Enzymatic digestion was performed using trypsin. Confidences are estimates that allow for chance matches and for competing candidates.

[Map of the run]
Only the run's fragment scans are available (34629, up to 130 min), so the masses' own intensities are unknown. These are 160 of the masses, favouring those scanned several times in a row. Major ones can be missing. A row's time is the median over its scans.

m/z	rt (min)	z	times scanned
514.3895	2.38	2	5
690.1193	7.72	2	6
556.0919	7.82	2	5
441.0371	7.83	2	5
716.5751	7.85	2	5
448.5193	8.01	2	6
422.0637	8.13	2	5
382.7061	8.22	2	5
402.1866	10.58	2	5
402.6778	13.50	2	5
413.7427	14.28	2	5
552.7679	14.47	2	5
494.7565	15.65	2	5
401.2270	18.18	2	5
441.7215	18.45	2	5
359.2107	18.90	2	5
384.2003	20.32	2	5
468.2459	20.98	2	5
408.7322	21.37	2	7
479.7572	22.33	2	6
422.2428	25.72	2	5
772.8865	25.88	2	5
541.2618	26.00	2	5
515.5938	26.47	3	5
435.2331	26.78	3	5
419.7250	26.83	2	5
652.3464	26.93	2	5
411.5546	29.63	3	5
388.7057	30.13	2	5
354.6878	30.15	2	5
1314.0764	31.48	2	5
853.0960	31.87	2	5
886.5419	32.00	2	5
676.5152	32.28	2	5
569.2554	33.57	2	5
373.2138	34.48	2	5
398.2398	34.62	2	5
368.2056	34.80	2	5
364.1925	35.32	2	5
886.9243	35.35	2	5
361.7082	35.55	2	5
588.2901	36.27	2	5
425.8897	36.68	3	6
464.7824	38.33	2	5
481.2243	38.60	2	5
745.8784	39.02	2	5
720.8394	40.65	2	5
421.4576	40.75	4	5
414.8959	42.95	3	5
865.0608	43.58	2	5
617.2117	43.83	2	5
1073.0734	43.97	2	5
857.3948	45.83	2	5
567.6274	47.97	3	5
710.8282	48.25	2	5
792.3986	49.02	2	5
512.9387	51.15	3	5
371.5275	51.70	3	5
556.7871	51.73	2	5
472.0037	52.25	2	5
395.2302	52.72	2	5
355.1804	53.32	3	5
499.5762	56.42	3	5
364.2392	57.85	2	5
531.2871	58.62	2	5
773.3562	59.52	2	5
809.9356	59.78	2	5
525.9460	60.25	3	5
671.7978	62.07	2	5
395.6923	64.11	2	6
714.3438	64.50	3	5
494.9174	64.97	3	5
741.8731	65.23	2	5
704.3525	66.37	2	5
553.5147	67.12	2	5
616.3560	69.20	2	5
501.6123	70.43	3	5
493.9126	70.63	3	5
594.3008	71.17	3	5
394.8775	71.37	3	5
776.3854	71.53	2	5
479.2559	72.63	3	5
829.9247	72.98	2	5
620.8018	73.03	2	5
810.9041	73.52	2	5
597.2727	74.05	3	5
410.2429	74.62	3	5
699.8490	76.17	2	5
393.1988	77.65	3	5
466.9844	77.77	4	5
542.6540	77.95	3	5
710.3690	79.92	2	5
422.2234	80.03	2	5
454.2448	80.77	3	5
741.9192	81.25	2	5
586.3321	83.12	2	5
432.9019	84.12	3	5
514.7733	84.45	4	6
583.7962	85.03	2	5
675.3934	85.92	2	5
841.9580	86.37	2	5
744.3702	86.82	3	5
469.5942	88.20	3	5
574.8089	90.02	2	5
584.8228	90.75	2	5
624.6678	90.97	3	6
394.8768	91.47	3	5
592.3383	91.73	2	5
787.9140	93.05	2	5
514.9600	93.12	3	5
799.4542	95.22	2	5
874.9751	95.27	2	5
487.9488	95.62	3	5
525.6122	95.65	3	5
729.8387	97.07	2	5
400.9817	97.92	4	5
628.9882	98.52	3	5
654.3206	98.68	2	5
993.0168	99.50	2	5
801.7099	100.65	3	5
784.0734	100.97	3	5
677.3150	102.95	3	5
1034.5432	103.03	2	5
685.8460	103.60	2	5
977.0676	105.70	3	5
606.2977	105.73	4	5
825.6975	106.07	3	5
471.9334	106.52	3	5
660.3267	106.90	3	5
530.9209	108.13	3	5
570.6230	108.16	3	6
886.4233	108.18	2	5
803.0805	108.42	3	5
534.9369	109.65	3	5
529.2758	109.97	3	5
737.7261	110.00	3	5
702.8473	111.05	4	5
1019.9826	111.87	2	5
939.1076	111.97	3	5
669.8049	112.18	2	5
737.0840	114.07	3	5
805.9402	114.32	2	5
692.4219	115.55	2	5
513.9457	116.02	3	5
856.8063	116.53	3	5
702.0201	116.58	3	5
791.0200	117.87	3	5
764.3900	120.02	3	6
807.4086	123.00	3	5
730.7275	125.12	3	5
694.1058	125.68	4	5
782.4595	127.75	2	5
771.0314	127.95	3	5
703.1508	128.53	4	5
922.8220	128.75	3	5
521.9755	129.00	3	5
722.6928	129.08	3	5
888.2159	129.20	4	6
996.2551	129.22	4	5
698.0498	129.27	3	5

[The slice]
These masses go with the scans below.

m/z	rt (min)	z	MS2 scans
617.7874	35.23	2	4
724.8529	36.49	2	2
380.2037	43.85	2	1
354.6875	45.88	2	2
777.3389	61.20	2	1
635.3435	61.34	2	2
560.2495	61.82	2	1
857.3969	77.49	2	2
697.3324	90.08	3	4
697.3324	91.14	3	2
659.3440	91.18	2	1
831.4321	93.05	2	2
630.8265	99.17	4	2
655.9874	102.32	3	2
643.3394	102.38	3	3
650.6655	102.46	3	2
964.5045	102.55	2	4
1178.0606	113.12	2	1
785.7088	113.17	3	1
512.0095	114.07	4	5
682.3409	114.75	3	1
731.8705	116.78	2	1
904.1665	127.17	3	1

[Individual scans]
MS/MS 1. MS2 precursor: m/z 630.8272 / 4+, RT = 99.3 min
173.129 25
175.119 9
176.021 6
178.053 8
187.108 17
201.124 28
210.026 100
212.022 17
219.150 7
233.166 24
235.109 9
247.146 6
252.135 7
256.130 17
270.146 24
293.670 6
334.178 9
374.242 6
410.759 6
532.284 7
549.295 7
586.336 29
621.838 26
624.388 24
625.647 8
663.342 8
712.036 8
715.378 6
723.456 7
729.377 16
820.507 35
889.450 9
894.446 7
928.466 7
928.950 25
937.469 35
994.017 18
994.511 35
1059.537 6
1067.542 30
Fragment annotation:
- 374.242: y3
- 624.388: y5
- 723.456: y6
- 820.507: y7
- 410.759: y7^2
- 729.377: y12^2
- 937.469: y16^2
- 994.017: y17^2
- 1067.542: y18^2
- 712.036: y18^3
- 201.124: b2
- 928.466: y16-H2O^2
- 928.950: y16-NH3^2
- 270.146: b3-H2O
- 173.129: a2
- 187.108: int SV
- 219.150: int VF-CO
- 247.146: int VF
- 334.178: int SVF
- 994.511: y17^2 13C
Candidate: LSSVFLSNTNHEENQPVHLQVK
P(correct): 90%

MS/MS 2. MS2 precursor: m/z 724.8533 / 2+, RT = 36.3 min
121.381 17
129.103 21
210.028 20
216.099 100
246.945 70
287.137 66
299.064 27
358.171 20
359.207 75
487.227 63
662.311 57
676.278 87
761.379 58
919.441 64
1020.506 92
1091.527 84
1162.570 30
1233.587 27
Fragment annotation:
- 359.207: y3
- 662.311: y6
- 761.379: y7
- 919.441: y9
- 1020.506: y10
- 1091.527: y11
- 1162.570: y12
- 1233.587: y13
- 216.099: b2
- 287.137: b3
- 358.171: b4
Candidate: SQAAATSAVSTDPSR
P(correct): 99%

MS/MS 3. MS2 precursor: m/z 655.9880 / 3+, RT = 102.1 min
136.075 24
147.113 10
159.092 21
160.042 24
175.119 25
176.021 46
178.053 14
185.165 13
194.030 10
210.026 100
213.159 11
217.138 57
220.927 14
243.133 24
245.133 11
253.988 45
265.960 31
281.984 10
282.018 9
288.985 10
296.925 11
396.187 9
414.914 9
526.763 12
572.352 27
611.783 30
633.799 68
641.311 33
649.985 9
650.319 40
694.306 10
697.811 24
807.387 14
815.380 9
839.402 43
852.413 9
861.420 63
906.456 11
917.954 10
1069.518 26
Fragment annotation: no assignments
Candidate: unassigned

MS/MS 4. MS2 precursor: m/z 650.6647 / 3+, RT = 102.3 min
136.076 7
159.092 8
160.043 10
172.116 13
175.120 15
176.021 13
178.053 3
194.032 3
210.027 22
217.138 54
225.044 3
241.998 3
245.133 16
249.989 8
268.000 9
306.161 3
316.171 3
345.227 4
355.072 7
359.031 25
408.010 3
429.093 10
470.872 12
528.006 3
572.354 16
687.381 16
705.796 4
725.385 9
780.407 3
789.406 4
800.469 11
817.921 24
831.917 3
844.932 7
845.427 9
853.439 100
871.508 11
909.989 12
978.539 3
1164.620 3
Fragment annotation: no assignments
Candidate: not identified

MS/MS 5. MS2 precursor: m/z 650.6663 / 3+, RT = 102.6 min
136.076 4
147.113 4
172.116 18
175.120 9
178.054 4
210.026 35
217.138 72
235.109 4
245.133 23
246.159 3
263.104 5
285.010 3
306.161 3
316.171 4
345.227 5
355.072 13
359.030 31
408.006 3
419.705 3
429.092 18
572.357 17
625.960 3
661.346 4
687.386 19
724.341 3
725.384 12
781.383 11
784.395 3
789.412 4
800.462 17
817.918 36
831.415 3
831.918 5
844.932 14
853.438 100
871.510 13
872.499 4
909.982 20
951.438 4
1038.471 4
Fragment annotation: no assignments
Candidate: unidentified

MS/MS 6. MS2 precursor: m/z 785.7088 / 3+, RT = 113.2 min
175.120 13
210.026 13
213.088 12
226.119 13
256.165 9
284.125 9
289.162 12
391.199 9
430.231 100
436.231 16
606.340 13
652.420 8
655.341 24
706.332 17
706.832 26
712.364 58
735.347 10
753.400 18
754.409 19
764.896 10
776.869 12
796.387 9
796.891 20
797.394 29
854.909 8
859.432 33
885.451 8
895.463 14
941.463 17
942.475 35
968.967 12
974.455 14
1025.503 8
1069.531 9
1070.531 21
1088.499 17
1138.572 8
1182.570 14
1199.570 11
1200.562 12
Fragment annotation:
- 430.231: y4
- 655.341: y6
- 712.364: y7
- 859.432: y8
- 974.455: y9
- 1088.499: y10
- 391.199: b4
- 796.387: b7
- 895.463: b8
- 1138.572: b11
- 284.125: int PGE
Candidate: IGYGLYEVTAAENDFGPQPGEK
P(correct): 90%
Looks chimeric with: TGPDEQGMFGIFGGR (2+), giving y1 175.120, y3 289.162, y4 436.231, y6 606.340, y7 753.400, y9 941.463, y10 1069.531

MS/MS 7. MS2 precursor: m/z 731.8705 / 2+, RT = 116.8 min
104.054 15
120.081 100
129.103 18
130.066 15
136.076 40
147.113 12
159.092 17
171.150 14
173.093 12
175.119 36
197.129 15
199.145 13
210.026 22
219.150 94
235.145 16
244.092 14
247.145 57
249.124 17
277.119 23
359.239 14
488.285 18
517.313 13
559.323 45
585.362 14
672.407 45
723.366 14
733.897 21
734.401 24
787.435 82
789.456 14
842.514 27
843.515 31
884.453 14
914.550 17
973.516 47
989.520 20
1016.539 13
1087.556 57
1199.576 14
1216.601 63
Fragment annotation:
- 175.119: y1
- 359.239: y3
- 488.285: y4
- 559.323: y5
- 672.407: y6
- 787.435: y7
- 973.516: y8
- 1087.556: y9
- 1216.601: y10
- 247.145: b2
- 1199.576: b10-H2O
- 219.150: a2
- 723.366: parent-NH3^2
- 244.092: int EN
- 249.124: int FE-CO
- 277.119: int FE
- 120.081: imm. F
- 159.092: imm. W
Candidate: VFENWDLAELAR
P(correct): 99%

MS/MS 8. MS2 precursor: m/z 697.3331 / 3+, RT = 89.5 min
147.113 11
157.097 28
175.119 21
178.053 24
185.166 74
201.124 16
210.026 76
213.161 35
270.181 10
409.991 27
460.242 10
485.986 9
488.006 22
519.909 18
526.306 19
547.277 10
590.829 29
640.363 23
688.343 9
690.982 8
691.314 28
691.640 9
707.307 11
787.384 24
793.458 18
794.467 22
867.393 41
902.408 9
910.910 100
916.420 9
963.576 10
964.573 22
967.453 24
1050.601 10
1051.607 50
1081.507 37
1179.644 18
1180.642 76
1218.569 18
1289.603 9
Fragment annotation:
- 147.113: y1
- 460.242: y4
- 547.277: y5
- 707.307: y6
- 1081.507: y10
- 1218.569: y11
- 1289.603: y12
- 787.384: y15^2
- 867.393: y16^2
- 910.910: y17^2
- 967.453: y18^2
- 157.097: b2
- 270.181: b3
- 902.408: y17-NH3^2
Candidate: GVLSC(+57.02)GNLAHGFAVC(+57.02)SPSEK
P(correct): 99%

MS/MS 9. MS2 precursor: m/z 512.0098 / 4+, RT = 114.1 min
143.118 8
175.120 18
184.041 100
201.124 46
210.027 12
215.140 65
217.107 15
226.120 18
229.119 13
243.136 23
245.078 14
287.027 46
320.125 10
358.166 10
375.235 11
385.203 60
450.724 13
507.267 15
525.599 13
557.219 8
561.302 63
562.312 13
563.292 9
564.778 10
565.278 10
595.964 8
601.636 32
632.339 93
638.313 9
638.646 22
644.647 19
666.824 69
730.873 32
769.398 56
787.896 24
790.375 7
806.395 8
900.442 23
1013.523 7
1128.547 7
Fragment annotation:
- 175.120: y1
- 375.235: y3
- 561.302: y5
- 632.339: y6
- 769.398: y7
- 385.203: y7^2
- 900.442: y8
- 450.724: y8^2
- 1013.523: y9
- 507.267: y9^2
- 1128.547: y10
- 564.778: y10^2
- 638.313: y11^2
- 666.824: y12^2
- 730.873: y13^2
- 787.896: y14^2
- 525.599: y14^3
- 563.292: y15^3
- 601.636: y16^3
- 644.647: y17^3
- 243.136: b2
- 358.166: b3
- 215.140: a2
- 201.124: int SI
- 229.119: int DI
- 245.078: int ED
- 320.125: int GFD
- 565.278: y10^2 13C
Candidate: LEDINKGFDLMHAGESIR
P(correct): 99%

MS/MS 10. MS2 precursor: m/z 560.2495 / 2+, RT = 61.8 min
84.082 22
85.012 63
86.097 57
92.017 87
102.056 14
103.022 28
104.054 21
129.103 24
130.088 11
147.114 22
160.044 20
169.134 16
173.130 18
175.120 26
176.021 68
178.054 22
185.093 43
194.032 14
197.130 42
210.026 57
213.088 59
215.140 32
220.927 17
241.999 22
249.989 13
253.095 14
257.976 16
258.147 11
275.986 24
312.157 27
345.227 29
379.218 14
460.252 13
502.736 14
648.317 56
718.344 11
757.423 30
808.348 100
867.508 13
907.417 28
Fragment annotation:
- 175.120: y1
- 345.227: y3
- 460.252: y4
- 648.317: y6
- 808.348: y7
- 907.417: y8
- 502.736: y9^2
- 213.088: b2
- 312.157: b3
- 185.093: a2
- 104.054: imm. M
Candidate: DPVC(+57.02)GMDVAR
P(correct): 99%

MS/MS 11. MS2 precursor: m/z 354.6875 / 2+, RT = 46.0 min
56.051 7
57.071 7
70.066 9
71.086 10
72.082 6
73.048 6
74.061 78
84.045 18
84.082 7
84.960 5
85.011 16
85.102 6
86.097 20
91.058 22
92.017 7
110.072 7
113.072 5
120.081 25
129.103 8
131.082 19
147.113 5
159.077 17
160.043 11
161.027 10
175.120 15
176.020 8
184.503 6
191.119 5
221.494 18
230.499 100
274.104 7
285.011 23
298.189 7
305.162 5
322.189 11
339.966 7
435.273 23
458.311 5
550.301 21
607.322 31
Fragment annotation: no assignments
Candidate: unassigned

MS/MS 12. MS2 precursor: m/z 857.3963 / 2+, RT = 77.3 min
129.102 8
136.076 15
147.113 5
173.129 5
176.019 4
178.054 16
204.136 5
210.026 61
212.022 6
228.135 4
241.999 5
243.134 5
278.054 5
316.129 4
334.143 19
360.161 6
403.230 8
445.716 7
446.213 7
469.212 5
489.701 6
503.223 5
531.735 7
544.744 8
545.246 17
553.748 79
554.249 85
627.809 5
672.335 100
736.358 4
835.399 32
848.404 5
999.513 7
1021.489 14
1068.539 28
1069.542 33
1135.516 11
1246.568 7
Fragment annotation:
- 147.113: y1
- 204.136: y2
- 403.230: y4
- 672.335: y7
- 835.399: y8
- 1021.489: y9
- 1135.516: y10
- 129.102: y1-H2O
- 1246.568: y11-NH3
- 334.143: b3-H2O
- 848.404: parent-H2O^2
- 136.076: imm. Y
Candidate: YSTVQNWYPGDAQGK
P(correct): 99%

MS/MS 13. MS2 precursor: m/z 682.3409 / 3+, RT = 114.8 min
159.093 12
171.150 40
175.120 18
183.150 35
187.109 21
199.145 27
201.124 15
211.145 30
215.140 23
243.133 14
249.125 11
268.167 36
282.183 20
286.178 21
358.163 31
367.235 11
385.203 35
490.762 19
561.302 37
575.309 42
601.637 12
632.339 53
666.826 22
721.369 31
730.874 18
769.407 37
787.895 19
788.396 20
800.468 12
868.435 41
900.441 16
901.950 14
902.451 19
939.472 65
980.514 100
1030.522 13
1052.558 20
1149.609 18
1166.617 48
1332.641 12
The same neutral mass as scan 9, in a different charge state. The peaks in common include scan 9's y5, y6, y7^2, y8, y12^2, y13^2, y14^2 and y16^3.
Fragment annotation:
- 175.120: y1
- 561.302: y5
- 632.339: y6
- 385.203: y7^2
- 900.441: y8
- 1332.641: y12
- 666.826: y12^2
- 730.874: y13^2
- 787.895: y14^2
- 901.950: y16^2
- 601.637: y16^3
- 243.133: b2
- 358.163: b3
- 215.140: a2
- 788.396: y14^2 13C
- 902.451: y16^2 13C
Candidate: LEDINKGFDLMHAGESIR
P(correct): 99%

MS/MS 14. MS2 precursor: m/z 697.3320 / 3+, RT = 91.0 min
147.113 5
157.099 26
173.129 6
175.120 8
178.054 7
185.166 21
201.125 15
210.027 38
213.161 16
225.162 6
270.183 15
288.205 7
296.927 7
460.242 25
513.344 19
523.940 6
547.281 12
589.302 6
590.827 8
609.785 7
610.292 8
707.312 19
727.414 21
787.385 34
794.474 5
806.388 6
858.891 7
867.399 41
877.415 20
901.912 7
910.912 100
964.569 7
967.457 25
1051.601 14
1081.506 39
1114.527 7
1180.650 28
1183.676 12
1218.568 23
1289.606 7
Same precursor as scan 8. The peaks in common include that scan's y6, y10, y11, y12, y15^2, y16^2, y17^2 and y18^2.
Fragment annotation:
- 147.113: y1
- 460.242: y4
- 547.281: y5
- 707.312: y6
- 806.388: y7
- 877.415: y8
- 1081.506: y10
- 1218.568: y11
- 609.785: y11^2
- 1289.606: y12
- 787.385: y15^2
- 867.399: y16^2
- 910.912: y17^2
- 967.457: y18^2
- 157.099: b2
- 270.183: b3
- 858.891: y16-NH3^2
- 901.912: y17-H2O^2
- 173.129: int LS-CO
- 185.166: int VL-CO
- 201.125: int LS
- 213.161: int VL
- 610.292: y11^2 13C
Candidate: GVLSC(+57.02)GNLAHGFAVC(+57.02)SPSEK
P(correct): 99%

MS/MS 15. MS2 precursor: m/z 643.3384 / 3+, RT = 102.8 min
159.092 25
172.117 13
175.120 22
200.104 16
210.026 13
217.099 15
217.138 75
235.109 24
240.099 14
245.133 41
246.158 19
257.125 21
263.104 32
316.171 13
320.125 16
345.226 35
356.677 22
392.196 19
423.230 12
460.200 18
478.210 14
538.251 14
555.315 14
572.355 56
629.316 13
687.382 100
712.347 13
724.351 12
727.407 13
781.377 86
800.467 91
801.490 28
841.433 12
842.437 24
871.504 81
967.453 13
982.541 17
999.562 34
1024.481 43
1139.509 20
Fragment annotation:
- 175.120: y1
- 246.158: y2
- 345.226: y3
- 572.355: y5
- 687.382: y6
- 800.467: y7
- 871.504: y8
- 999.562: y9
- 245.133: b2
- 316.171: b3
- 629.316: b6
- 982.541: y9-NH3
- 555.315: y10-H2O^2
- 712.347: b7-H2O
- 217.138: a2
- 200.104: int AQ
- 257.125: int QQ
Candidate: MLAGQQTAQQALDNIVAR
P(correct): 99%

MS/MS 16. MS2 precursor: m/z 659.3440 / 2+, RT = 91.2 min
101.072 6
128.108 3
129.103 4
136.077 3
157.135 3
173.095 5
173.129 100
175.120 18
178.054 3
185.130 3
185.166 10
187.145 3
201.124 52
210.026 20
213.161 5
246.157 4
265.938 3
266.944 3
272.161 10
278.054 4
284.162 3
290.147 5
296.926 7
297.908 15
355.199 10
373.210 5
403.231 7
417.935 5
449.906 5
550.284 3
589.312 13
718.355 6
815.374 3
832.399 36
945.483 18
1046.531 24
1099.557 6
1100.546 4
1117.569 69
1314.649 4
Fragment annotation:
- 175.120: y1
- 290.147: y2
- 403.231: y3
- 589.312: y4
- 718.355: y5
- 832.399: y6
- 945.483: y7
- 1046.531: y8
- 1117.569: y9
- 201.124: b2
- 272.161: b3
- 373.210: b4
- 815.374: y6-NH3
- 1099.557: y9-H2O
- 1100.546: y9-NH3
- 550.284: y9-H2O^2
- 355.199: b4-H2O
- 173.129: a2
Candidate: TVATINEWIDR
P(correct): 99%

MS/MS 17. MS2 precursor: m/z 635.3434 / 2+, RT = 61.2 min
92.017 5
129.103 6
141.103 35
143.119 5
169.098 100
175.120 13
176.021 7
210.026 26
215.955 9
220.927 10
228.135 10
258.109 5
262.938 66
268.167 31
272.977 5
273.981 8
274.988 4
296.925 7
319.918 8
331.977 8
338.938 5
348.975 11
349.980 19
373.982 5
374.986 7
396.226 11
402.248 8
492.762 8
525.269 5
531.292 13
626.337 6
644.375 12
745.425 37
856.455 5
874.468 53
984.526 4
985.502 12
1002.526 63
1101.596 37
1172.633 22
Fragment annotation:
- 175.120: y1
- 402.248: y3
- 531.292: y4
- 644.375: y5
- 745.425: y6
- 874.468: y7
- 1002.526: y8
- 1101.596: y9
- 1172.633: y10
- 169.098: b2
- 268.167: b3
- 396.226: b4
- 525.269: b5
- 856.455: y7-H2O
- 985.502: y8-NH3
- 492.762: y8-H2O^2
- 141.103: a2
- 626.337: parent-H2O^2
- 228.135: int VQ
- 258.109: int QE
Candidate: PAVQETIEQVR
P(correct): 99%

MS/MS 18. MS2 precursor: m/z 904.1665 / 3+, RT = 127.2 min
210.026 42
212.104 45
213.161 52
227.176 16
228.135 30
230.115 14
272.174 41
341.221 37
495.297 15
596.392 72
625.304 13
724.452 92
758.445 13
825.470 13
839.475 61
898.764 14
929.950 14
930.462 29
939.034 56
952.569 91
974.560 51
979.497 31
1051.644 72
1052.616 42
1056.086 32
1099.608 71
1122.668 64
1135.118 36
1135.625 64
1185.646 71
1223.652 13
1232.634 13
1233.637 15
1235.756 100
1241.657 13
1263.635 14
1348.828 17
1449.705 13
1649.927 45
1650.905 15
Fragment annotation:
- 272.174: y2
- 596.392: y5
- 724.452: y7
- 839.475: y8
- 952.569: y9
- 1122.668: y11
- 1235.756: y12
- 1348.828: y13
- 1649.927: y16
- 825.470: y16^2
- 939.034: y18^2
- 974.560: y19^2
- 1056.086: y20^2
- 1099.608: y21^2
- 1135.118: y22^2
- 1185.646: y23^2
- 213.161: b2
- 341.221: b3
- 495.297: b5-H2O
- 212.104: int QT-H2O
- 227.176: int IL
- 228.135: int VQ
- 230.115: int QT
- 1135.625: y22^2 13C
Candidate: IVQTASYANIDDAILAVLDGAPVKPR
P(correct): 99%

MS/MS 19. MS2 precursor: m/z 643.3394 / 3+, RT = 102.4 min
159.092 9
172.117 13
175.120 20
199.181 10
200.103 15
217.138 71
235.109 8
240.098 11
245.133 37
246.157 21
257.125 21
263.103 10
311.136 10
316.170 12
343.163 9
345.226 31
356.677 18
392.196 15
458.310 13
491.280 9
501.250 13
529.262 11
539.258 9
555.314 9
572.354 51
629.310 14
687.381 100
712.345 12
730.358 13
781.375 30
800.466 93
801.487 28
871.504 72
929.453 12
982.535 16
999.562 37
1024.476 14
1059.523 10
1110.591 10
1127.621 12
The same precursor as scan 15 and at about the same time. The peaks in common include that scan's y1, y2, y3, y5, y6, y7, y8 and y9.
Fragment annotation:
- 175.120: y1
- 246.157: y2
- 345.226: y3
- 458.310: y4
- 572.354: y5
- 687.381: y6
- 800.466: y7
- 871.504: y8
- 999.562: y9
- 1127.621: y10
- 245.133: b2
- 316.170: b3
- 501.250: b5
- 629.310: b6
- 730.358: b7
- 929.453: b9
- 982.535: y9-NH3
- 491.280: y9-H2O^2
- 1110.591: y10-NH3
- 712.345: b7-H2O
- 217.138: a2
- 200.103: int AQ
- 257.125: int QQ
- 343.163: int LDN
Candidate: MLAGQQTAQQALDNIVAR
P(correct): 99%

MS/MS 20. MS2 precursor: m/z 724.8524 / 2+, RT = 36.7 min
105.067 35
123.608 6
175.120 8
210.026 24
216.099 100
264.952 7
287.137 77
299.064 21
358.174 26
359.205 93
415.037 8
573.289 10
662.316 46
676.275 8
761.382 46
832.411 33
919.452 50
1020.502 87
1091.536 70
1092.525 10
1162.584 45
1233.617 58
The same precursor as scan 2 and at about the same time. Recurring here: scan 2's b4, y3, y6, y7, y9, y10, y11 and y12.
Fragment annotation:
- 175.120: y1
- 359.205: y3
- 662.316: y6
- 761.382: y7
- 919.452: y9
- 1020.502: y10
- 1091.536: y11
- 1162.584: y12
- 1233.617: y13
- 216.099: b2
- 287.137: b3
- 358.174: b4
Candidate: SQAAATSAVSTDPSR
P(correct): 99%

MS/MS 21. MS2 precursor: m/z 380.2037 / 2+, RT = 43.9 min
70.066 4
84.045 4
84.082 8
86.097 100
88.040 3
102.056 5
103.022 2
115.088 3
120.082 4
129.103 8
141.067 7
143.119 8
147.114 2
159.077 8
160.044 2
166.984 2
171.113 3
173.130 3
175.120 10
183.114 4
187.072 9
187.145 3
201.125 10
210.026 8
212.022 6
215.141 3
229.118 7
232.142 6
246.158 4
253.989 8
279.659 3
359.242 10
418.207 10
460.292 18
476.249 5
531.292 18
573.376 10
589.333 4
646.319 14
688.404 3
Fragment annotation:
- 175.120: y1
- 232.142: y2
- 418.207: y4
- 531.292: y5
- 646.319: y6
- 229.118: b2
- 201.125: a2
- 143.119: int LG-CO
- 159.077: int GE-CO
- 171.113: int LG
- 187.072: int GE
- 84.045: imm. E-H2O
- 86.097: imm. L/I
- 88.040: imm. D
- 102.056: imm. E
Candidate: IDLGEGR
P(correct): 80%
Not ruled out: something else [20%]

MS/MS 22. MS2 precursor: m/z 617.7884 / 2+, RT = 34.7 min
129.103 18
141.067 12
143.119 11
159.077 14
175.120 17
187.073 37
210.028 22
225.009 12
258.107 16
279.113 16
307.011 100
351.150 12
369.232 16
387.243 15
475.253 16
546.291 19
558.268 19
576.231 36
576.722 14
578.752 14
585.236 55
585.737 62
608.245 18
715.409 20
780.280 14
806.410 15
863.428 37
Fragment annotation:
- 475.253: y5
- 546.291: y6
- 806.410: y8
- 863.428: y9
- 187.073: b2
- 258.107: b3
- 129.103: y1-H2O
- 159.077: a2
Candidate: ADANGPYAEAGAK
P(correct): 98%

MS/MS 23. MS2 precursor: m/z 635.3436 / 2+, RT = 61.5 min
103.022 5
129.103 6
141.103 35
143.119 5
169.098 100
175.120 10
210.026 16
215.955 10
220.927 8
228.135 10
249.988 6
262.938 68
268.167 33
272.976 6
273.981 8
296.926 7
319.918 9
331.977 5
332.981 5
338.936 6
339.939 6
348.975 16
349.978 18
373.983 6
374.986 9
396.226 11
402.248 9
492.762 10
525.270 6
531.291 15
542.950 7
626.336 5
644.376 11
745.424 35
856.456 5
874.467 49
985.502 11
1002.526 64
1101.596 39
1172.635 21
Same precursor as scan 17 and at about the same time. Shared peaks include that scan's y3, y4, y5, y6, y7, y8, y9 and y10.
Fragment annotation:
- 175.120: y1
- 402.248: y3
- 531.291: y4
- 644.376: y5
- 745.424: y6
- 874.467: y7
- 1002.526: y8
- 1101.596: y9
- 1172.635: y10
- 169.098: b2
- 268.167: b3
- 396.226: b4
- 525.270: b5
- 856.456: y7-H2O
- 985.502: y8-NH3
- 492.762: y8-H2O^2
- 141.103: a2
- 626.336: parent-H2O^2
- 228.135: int VQ
Candidate: PAVQETIEQVR
P(correct): 99%

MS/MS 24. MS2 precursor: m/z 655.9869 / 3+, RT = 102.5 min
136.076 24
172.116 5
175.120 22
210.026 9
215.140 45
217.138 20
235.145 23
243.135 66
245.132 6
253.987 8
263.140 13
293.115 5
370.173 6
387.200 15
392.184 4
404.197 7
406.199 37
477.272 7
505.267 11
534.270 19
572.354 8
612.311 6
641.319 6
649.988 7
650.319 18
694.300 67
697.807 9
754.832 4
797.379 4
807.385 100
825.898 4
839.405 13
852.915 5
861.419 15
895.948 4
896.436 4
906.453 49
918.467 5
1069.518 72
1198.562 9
Fragment annotation:
- 175.120: y1
- 572.354: y5
- 825.898: y15^2
- 861.419: y16^2
- 612.311: y17^3
- 245.132: b2
- 217.138: a2
- 649.988: parent-H2O^3
- 650.319: parent-NH3^3
Candidate: MLAGQQTAQQALDNIVAR, carrying a calcium ion in place of two protons (+37.947 Da) at an undetermined site
P(correct): 40%
Not ruled out: something else [60%]

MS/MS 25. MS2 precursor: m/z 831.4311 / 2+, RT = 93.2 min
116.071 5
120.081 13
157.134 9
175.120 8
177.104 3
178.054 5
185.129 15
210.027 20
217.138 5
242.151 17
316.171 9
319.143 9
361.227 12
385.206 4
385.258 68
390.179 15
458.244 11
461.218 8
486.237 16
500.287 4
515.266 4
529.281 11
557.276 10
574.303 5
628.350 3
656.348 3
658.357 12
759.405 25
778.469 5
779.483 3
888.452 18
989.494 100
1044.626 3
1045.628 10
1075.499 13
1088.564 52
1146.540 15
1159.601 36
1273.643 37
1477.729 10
Fragment annotation:
- 175.120: y1
- 385.258: y3
- 500.287: y4
- 658.357: y6
- 759.405: y7
- 888.452: y8
- 989.494: y9
- 1088.564: y10
- 1159.601: y11
- 1273.643: y12
- 1477.729: y14
- 185.129: b2
- 242.151: b3
- 574.303: b6
- 486.237: b5-NH3
- 557.276: b6-NH3
- 656.348: b7-NH3
- 157.134: a2
- 319.143: int GFN
- 390.179: int AGFN
- 120.081: imm. F
Candidate: LAGFNAVTETSADPLR
P(correct): 99%

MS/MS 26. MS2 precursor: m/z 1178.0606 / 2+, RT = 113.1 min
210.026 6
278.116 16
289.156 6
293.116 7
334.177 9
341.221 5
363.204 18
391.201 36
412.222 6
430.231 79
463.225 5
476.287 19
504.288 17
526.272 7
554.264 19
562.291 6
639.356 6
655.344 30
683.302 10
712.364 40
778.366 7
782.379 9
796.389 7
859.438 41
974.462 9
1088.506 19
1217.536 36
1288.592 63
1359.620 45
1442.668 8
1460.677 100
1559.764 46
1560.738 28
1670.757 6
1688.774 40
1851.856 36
Same neutral mass as scan 6, in a different charge state and at about the same time. Recurring here: scan 6's b4, b7, y4, y6, y7, y8, y9 and y10.
Fragment annotation:
- 430.231: y4
- 655.344: y6
- 712.364: y7
- 859.438: y8
- 974.462: y9
- 1088.506: y10
- 1217.536: y11
- 1288.592: y12
- 1359.620: y13
- 1460.677: y14
- 1559.764: y15
- 1688.774: y16
- 1851.856: y17
- 334.177: b3
- 391.201: b4
- 504.288: b5
- 796.389: b7
- 412.222: y4-H2O
- 1442.668: y14-H2O
- 1670.757: y16-H2O
- 778.366: b7-H2O
- 363.204: a4
- 476.287: a5
- 278.116: int GYG
- 293.116: int YE
Candidate: IGYGLYEVTAAENDFGPQPGEK
P(correct): 99%

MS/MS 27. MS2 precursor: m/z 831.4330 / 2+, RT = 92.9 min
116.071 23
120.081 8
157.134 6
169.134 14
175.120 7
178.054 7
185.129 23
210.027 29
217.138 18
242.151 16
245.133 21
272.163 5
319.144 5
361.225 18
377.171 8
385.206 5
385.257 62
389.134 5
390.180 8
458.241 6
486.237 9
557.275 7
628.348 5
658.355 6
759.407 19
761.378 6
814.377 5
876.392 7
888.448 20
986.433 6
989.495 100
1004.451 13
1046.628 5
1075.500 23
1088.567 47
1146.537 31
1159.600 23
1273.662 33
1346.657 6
Same precursor as scan 25 and at about the same time. Shared peaks include scan 25's y1, y3, y6, y7, y8, y9, y10 and y11.
Fragment annotation:
- 175.120: y1
- 385.257: y3
- 658.355: y6
- 759.407: y7
- 888.448: y8
- 989.495: y9
- 1088.567: y10
- 1159.600: y11
- 185.129: b2
- 242.151: b3
- 486.237: b5-NH3
- 557.275: b6-NH3
- 157.134: a2
- 272.163: int AVT
- 319.144: int GFN
- 390.180: int AGFN
- 120.081: imm. F
Candidate: LAGFNAVTETSADPLR
P(correct): 90%
Looks chimeric with: LMASLAAQDGDVIDDK (2+), giving b2 245.133, y3 377.171, y10 1075.500, y11 1146.537, y13 1346.657

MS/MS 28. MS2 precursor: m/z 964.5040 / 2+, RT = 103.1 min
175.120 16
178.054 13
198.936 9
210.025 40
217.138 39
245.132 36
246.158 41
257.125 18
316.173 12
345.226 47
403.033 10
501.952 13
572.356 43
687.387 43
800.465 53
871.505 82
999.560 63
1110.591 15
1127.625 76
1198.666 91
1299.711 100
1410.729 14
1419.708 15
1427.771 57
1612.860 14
The same neutral mass as scan 15, in a different charge state and at about the same time. Recurring here: that scan's y1, y2, y3, y5, y6, y7, y8 and y9.
Fragment annotation:
- 175.120: y1
- 246.158: y2
- 345.226: y3
- 572.356: y5
- 687.387: y6
- 800.465: y7
- 871.505: y8
- 999.560: y9
- 1127.625: y10
- 1198.666: y11
- 1299.711: y12
- 1427.771: y13
- 1612.860: y15
- 245.132: b2
- 316.173: b3
- 1110.591: y10-NH3
- 1410.729: y13-NH3
- 217.138: a2
- 257.125: int QQ
Candidate: MLAGQQTAQQALDNIVAR
P(correct): 99%

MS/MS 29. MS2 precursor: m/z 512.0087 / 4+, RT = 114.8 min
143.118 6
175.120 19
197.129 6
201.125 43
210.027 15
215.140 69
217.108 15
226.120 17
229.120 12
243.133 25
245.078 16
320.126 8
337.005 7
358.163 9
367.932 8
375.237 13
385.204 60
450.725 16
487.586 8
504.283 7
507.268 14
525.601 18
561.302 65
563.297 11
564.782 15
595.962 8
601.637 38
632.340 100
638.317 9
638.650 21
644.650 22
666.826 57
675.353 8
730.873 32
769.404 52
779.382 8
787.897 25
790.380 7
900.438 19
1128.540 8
The same precursor as scan 9. The peaks in common include that scan's y11^2, y12^2, y13^2, y14^2, y14^3, y15^3, y16^3 and y17^3.
Fragment annotation:
- 175.120: y1
- 375.237: y3
- 504.283: y4
- 561.302: y5
- 632.340: y6
- 769.404: y7
- 385.204: y7^2
- 900.438: y8
- 450.725: y8^2
- 507.268: y9^2
- 1128.540: y10
- 564.782: y10^2
- 638.317: y11^2
- 666.826: y12^2
- 730.873: y13^2
- 487.586: y13^3
- 787.897: y14^2
- 525.601: y14^3
- 563.297: y15^3
- 601.637: y16^3
- 644.650: y17^3
- 243.133: b2
- 358.163: b3
- 779.382: y14-NH3^2
- 215.140: a2
- 201.125: int SI
- 229.120: int DI
- 245.078: int ED
- 320.126: int GFD
Candidate: LEDINKGFDLMHAGESIR
P(correct): 99%

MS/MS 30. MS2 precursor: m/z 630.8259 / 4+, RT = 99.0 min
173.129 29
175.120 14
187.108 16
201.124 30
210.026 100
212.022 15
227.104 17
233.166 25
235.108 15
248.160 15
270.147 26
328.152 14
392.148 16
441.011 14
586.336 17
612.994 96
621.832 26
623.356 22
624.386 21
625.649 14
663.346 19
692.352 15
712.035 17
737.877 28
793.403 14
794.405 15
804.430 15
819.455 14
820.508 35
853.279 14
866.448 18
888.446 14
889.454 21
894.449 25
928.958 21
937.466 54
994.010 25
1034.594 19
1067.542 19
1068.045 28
Same precursor as scan 1 and at about the same time. The peaks in common include scan 1's b2, y5, y7, y16^2, y17^2, y18^2 and y18^3.
Fragment annotation:
- 624.386: y5
- 820.508: y7
- 937.466: y16^2
- 994.010: y17^2
- 1067.542: y18^2
- 712.035: y18^3
- 201.124: b2
- 928.958: y16-NH3^2
- 270.147: b3-H2O
- 173.129: a2
- 1068.045: y18^2 13C
Candidate: LSSVFLSNTNHEENQPVHLQVK
P(correct): 90%

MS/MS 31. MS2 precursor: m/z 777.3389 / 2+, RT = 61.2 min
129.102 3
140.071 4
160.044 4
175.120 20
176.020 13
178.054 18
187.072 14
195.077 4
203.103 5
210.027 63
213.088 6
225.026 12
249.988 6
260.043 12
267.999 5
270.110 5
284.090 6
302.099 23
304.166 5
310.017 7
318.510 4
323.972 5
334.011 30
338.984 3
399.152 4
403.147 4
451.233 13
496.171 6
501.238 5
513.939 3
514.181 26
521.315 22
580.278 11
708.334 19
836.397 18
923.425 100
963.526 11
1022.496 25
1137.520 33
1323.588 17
Fragment annotation:
- 175.120: y1
- 304.166: y2
- 451.233: y3
- 580.278: y4
- 708.334: y5
- 836.397: y6
- 923.425: y7
- 1022.496: y8
- 1137.520: y9
- 1323.588: y11
- 213.088: b2-H2O
- 270.110: b3-H2O
- 399.152: b4-H2O
- 514.181: b5-H2O
- 203.103: a2
- 187.072: int GE
- 284.090: int GED-H2O
- 302.099: int GED
- 403.147: int TGED
Candidate: ETGEDVSQQEFER
P(correct): 99%

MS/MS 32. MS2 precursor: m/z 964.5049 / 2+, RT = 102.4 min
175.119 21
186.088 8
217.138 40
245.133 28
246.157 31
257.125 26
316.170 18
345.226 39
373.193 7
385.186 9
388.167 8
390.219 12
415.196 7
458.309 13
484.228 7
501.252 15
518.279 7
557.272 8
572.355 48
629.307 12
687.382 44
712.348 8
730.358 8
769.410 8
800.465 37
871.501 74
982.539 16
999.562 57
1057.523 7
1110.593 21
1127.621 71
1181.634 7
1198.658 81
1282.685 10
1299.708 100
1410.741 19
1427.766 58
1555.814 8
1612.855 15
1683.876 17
Same neutral mass as scan 19, in a different charge state and at about the same time. Shared peaks include scan 19's y3, y4, y5, y6, y7, y8, y9 and y10.
Fragment annotation:
- 175.119: y1
- 246.157: y2
- 345.226: y3
- 458.309: y4
- 572.355: y5
- 687.382: y6
- 800.465: y7
- 871.501: y8
- 999.562: y9
- 1127.621: y10
- 1198.658: y11
- 1299.708: y12
- 1427.766: y13
- 1555.814: y14
- 1612.855: y15
- 1683.876: y16
- 245.133: b2
- 316.170: b3
- 373.193: b4
- 501.252: b5
- 629.307: b6
- 730.358: b7
- 1057.523: b10
- 982.539: y9-NH3
- 1110.593: y10-NH3
- 1181.634: y11-NH3
- 1282.685: y12-NH3
- 1410.741: y13-NH3
- 769.410: y14-H2O^2
- 484.228: b5-NH3
- 712.348: b7-H2O
- 217.138: a2
- 186.088: int GQ
- 257.125: int QQ
- 385.186: int AGQQ
- 415.196: int GQQT
Candidate: MLAGQQTAQQALDNIVAR
P(correct): 99%

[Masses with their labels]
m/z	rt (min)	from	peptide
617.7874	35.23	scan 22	ADANGPYAEAGAK
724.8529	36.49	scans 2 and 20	SQAAATSAVSTDPSR
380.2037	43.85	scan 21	IDLGEGR (uncertain)
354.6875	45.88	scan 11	unlabelled
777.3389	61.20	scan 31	ETGEDVSQQEFER
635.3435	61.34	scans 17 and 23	PAVQETIEQVR
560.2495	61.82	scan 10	DPVC(+57.02)GMDVAR
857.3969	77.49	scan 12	YSTVQNWYPGDAQGK
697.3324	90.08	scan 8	GVLSC(+57.02)GNLAHGFAVC(+57.02)SPSEK
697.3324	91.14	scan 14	GVLSC(+57.02)GNLAHGFAVC(+57.02)SPSEK
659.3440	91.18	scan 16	TVATINEWIDR
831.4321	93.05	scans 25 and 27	LAGFNAVTETSADPLR
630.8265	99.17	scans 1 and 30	LSSVFLSNTNHEENQPVHLQVK
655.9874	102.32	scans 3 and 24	MLAGQQTAQQALDNIVAR + a calcium ion in place of two protons (+37.947 Da) (site open) (only a guess)
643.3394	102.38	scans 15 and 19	MLAGQQTAQQALDNIVAR
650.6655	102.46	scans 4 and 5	unlabelled
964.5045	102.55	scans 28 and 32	MLAGQQTAQQALDNIVAR
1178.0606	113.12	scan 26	IGYGLYEVTAAENDFGPQPGEK
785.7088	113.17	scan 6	IGYGLYEVTAAENDFGPQPGEK
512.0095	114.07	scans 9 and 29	LEDINKGFDLMHAGESIR
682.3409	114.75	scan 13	LEDINKGFDLMHAGESIR
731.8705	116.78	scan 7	VFENWDLAELAR
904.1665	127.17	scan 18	IVQTASYANIDDAILAVLDGAPVKPR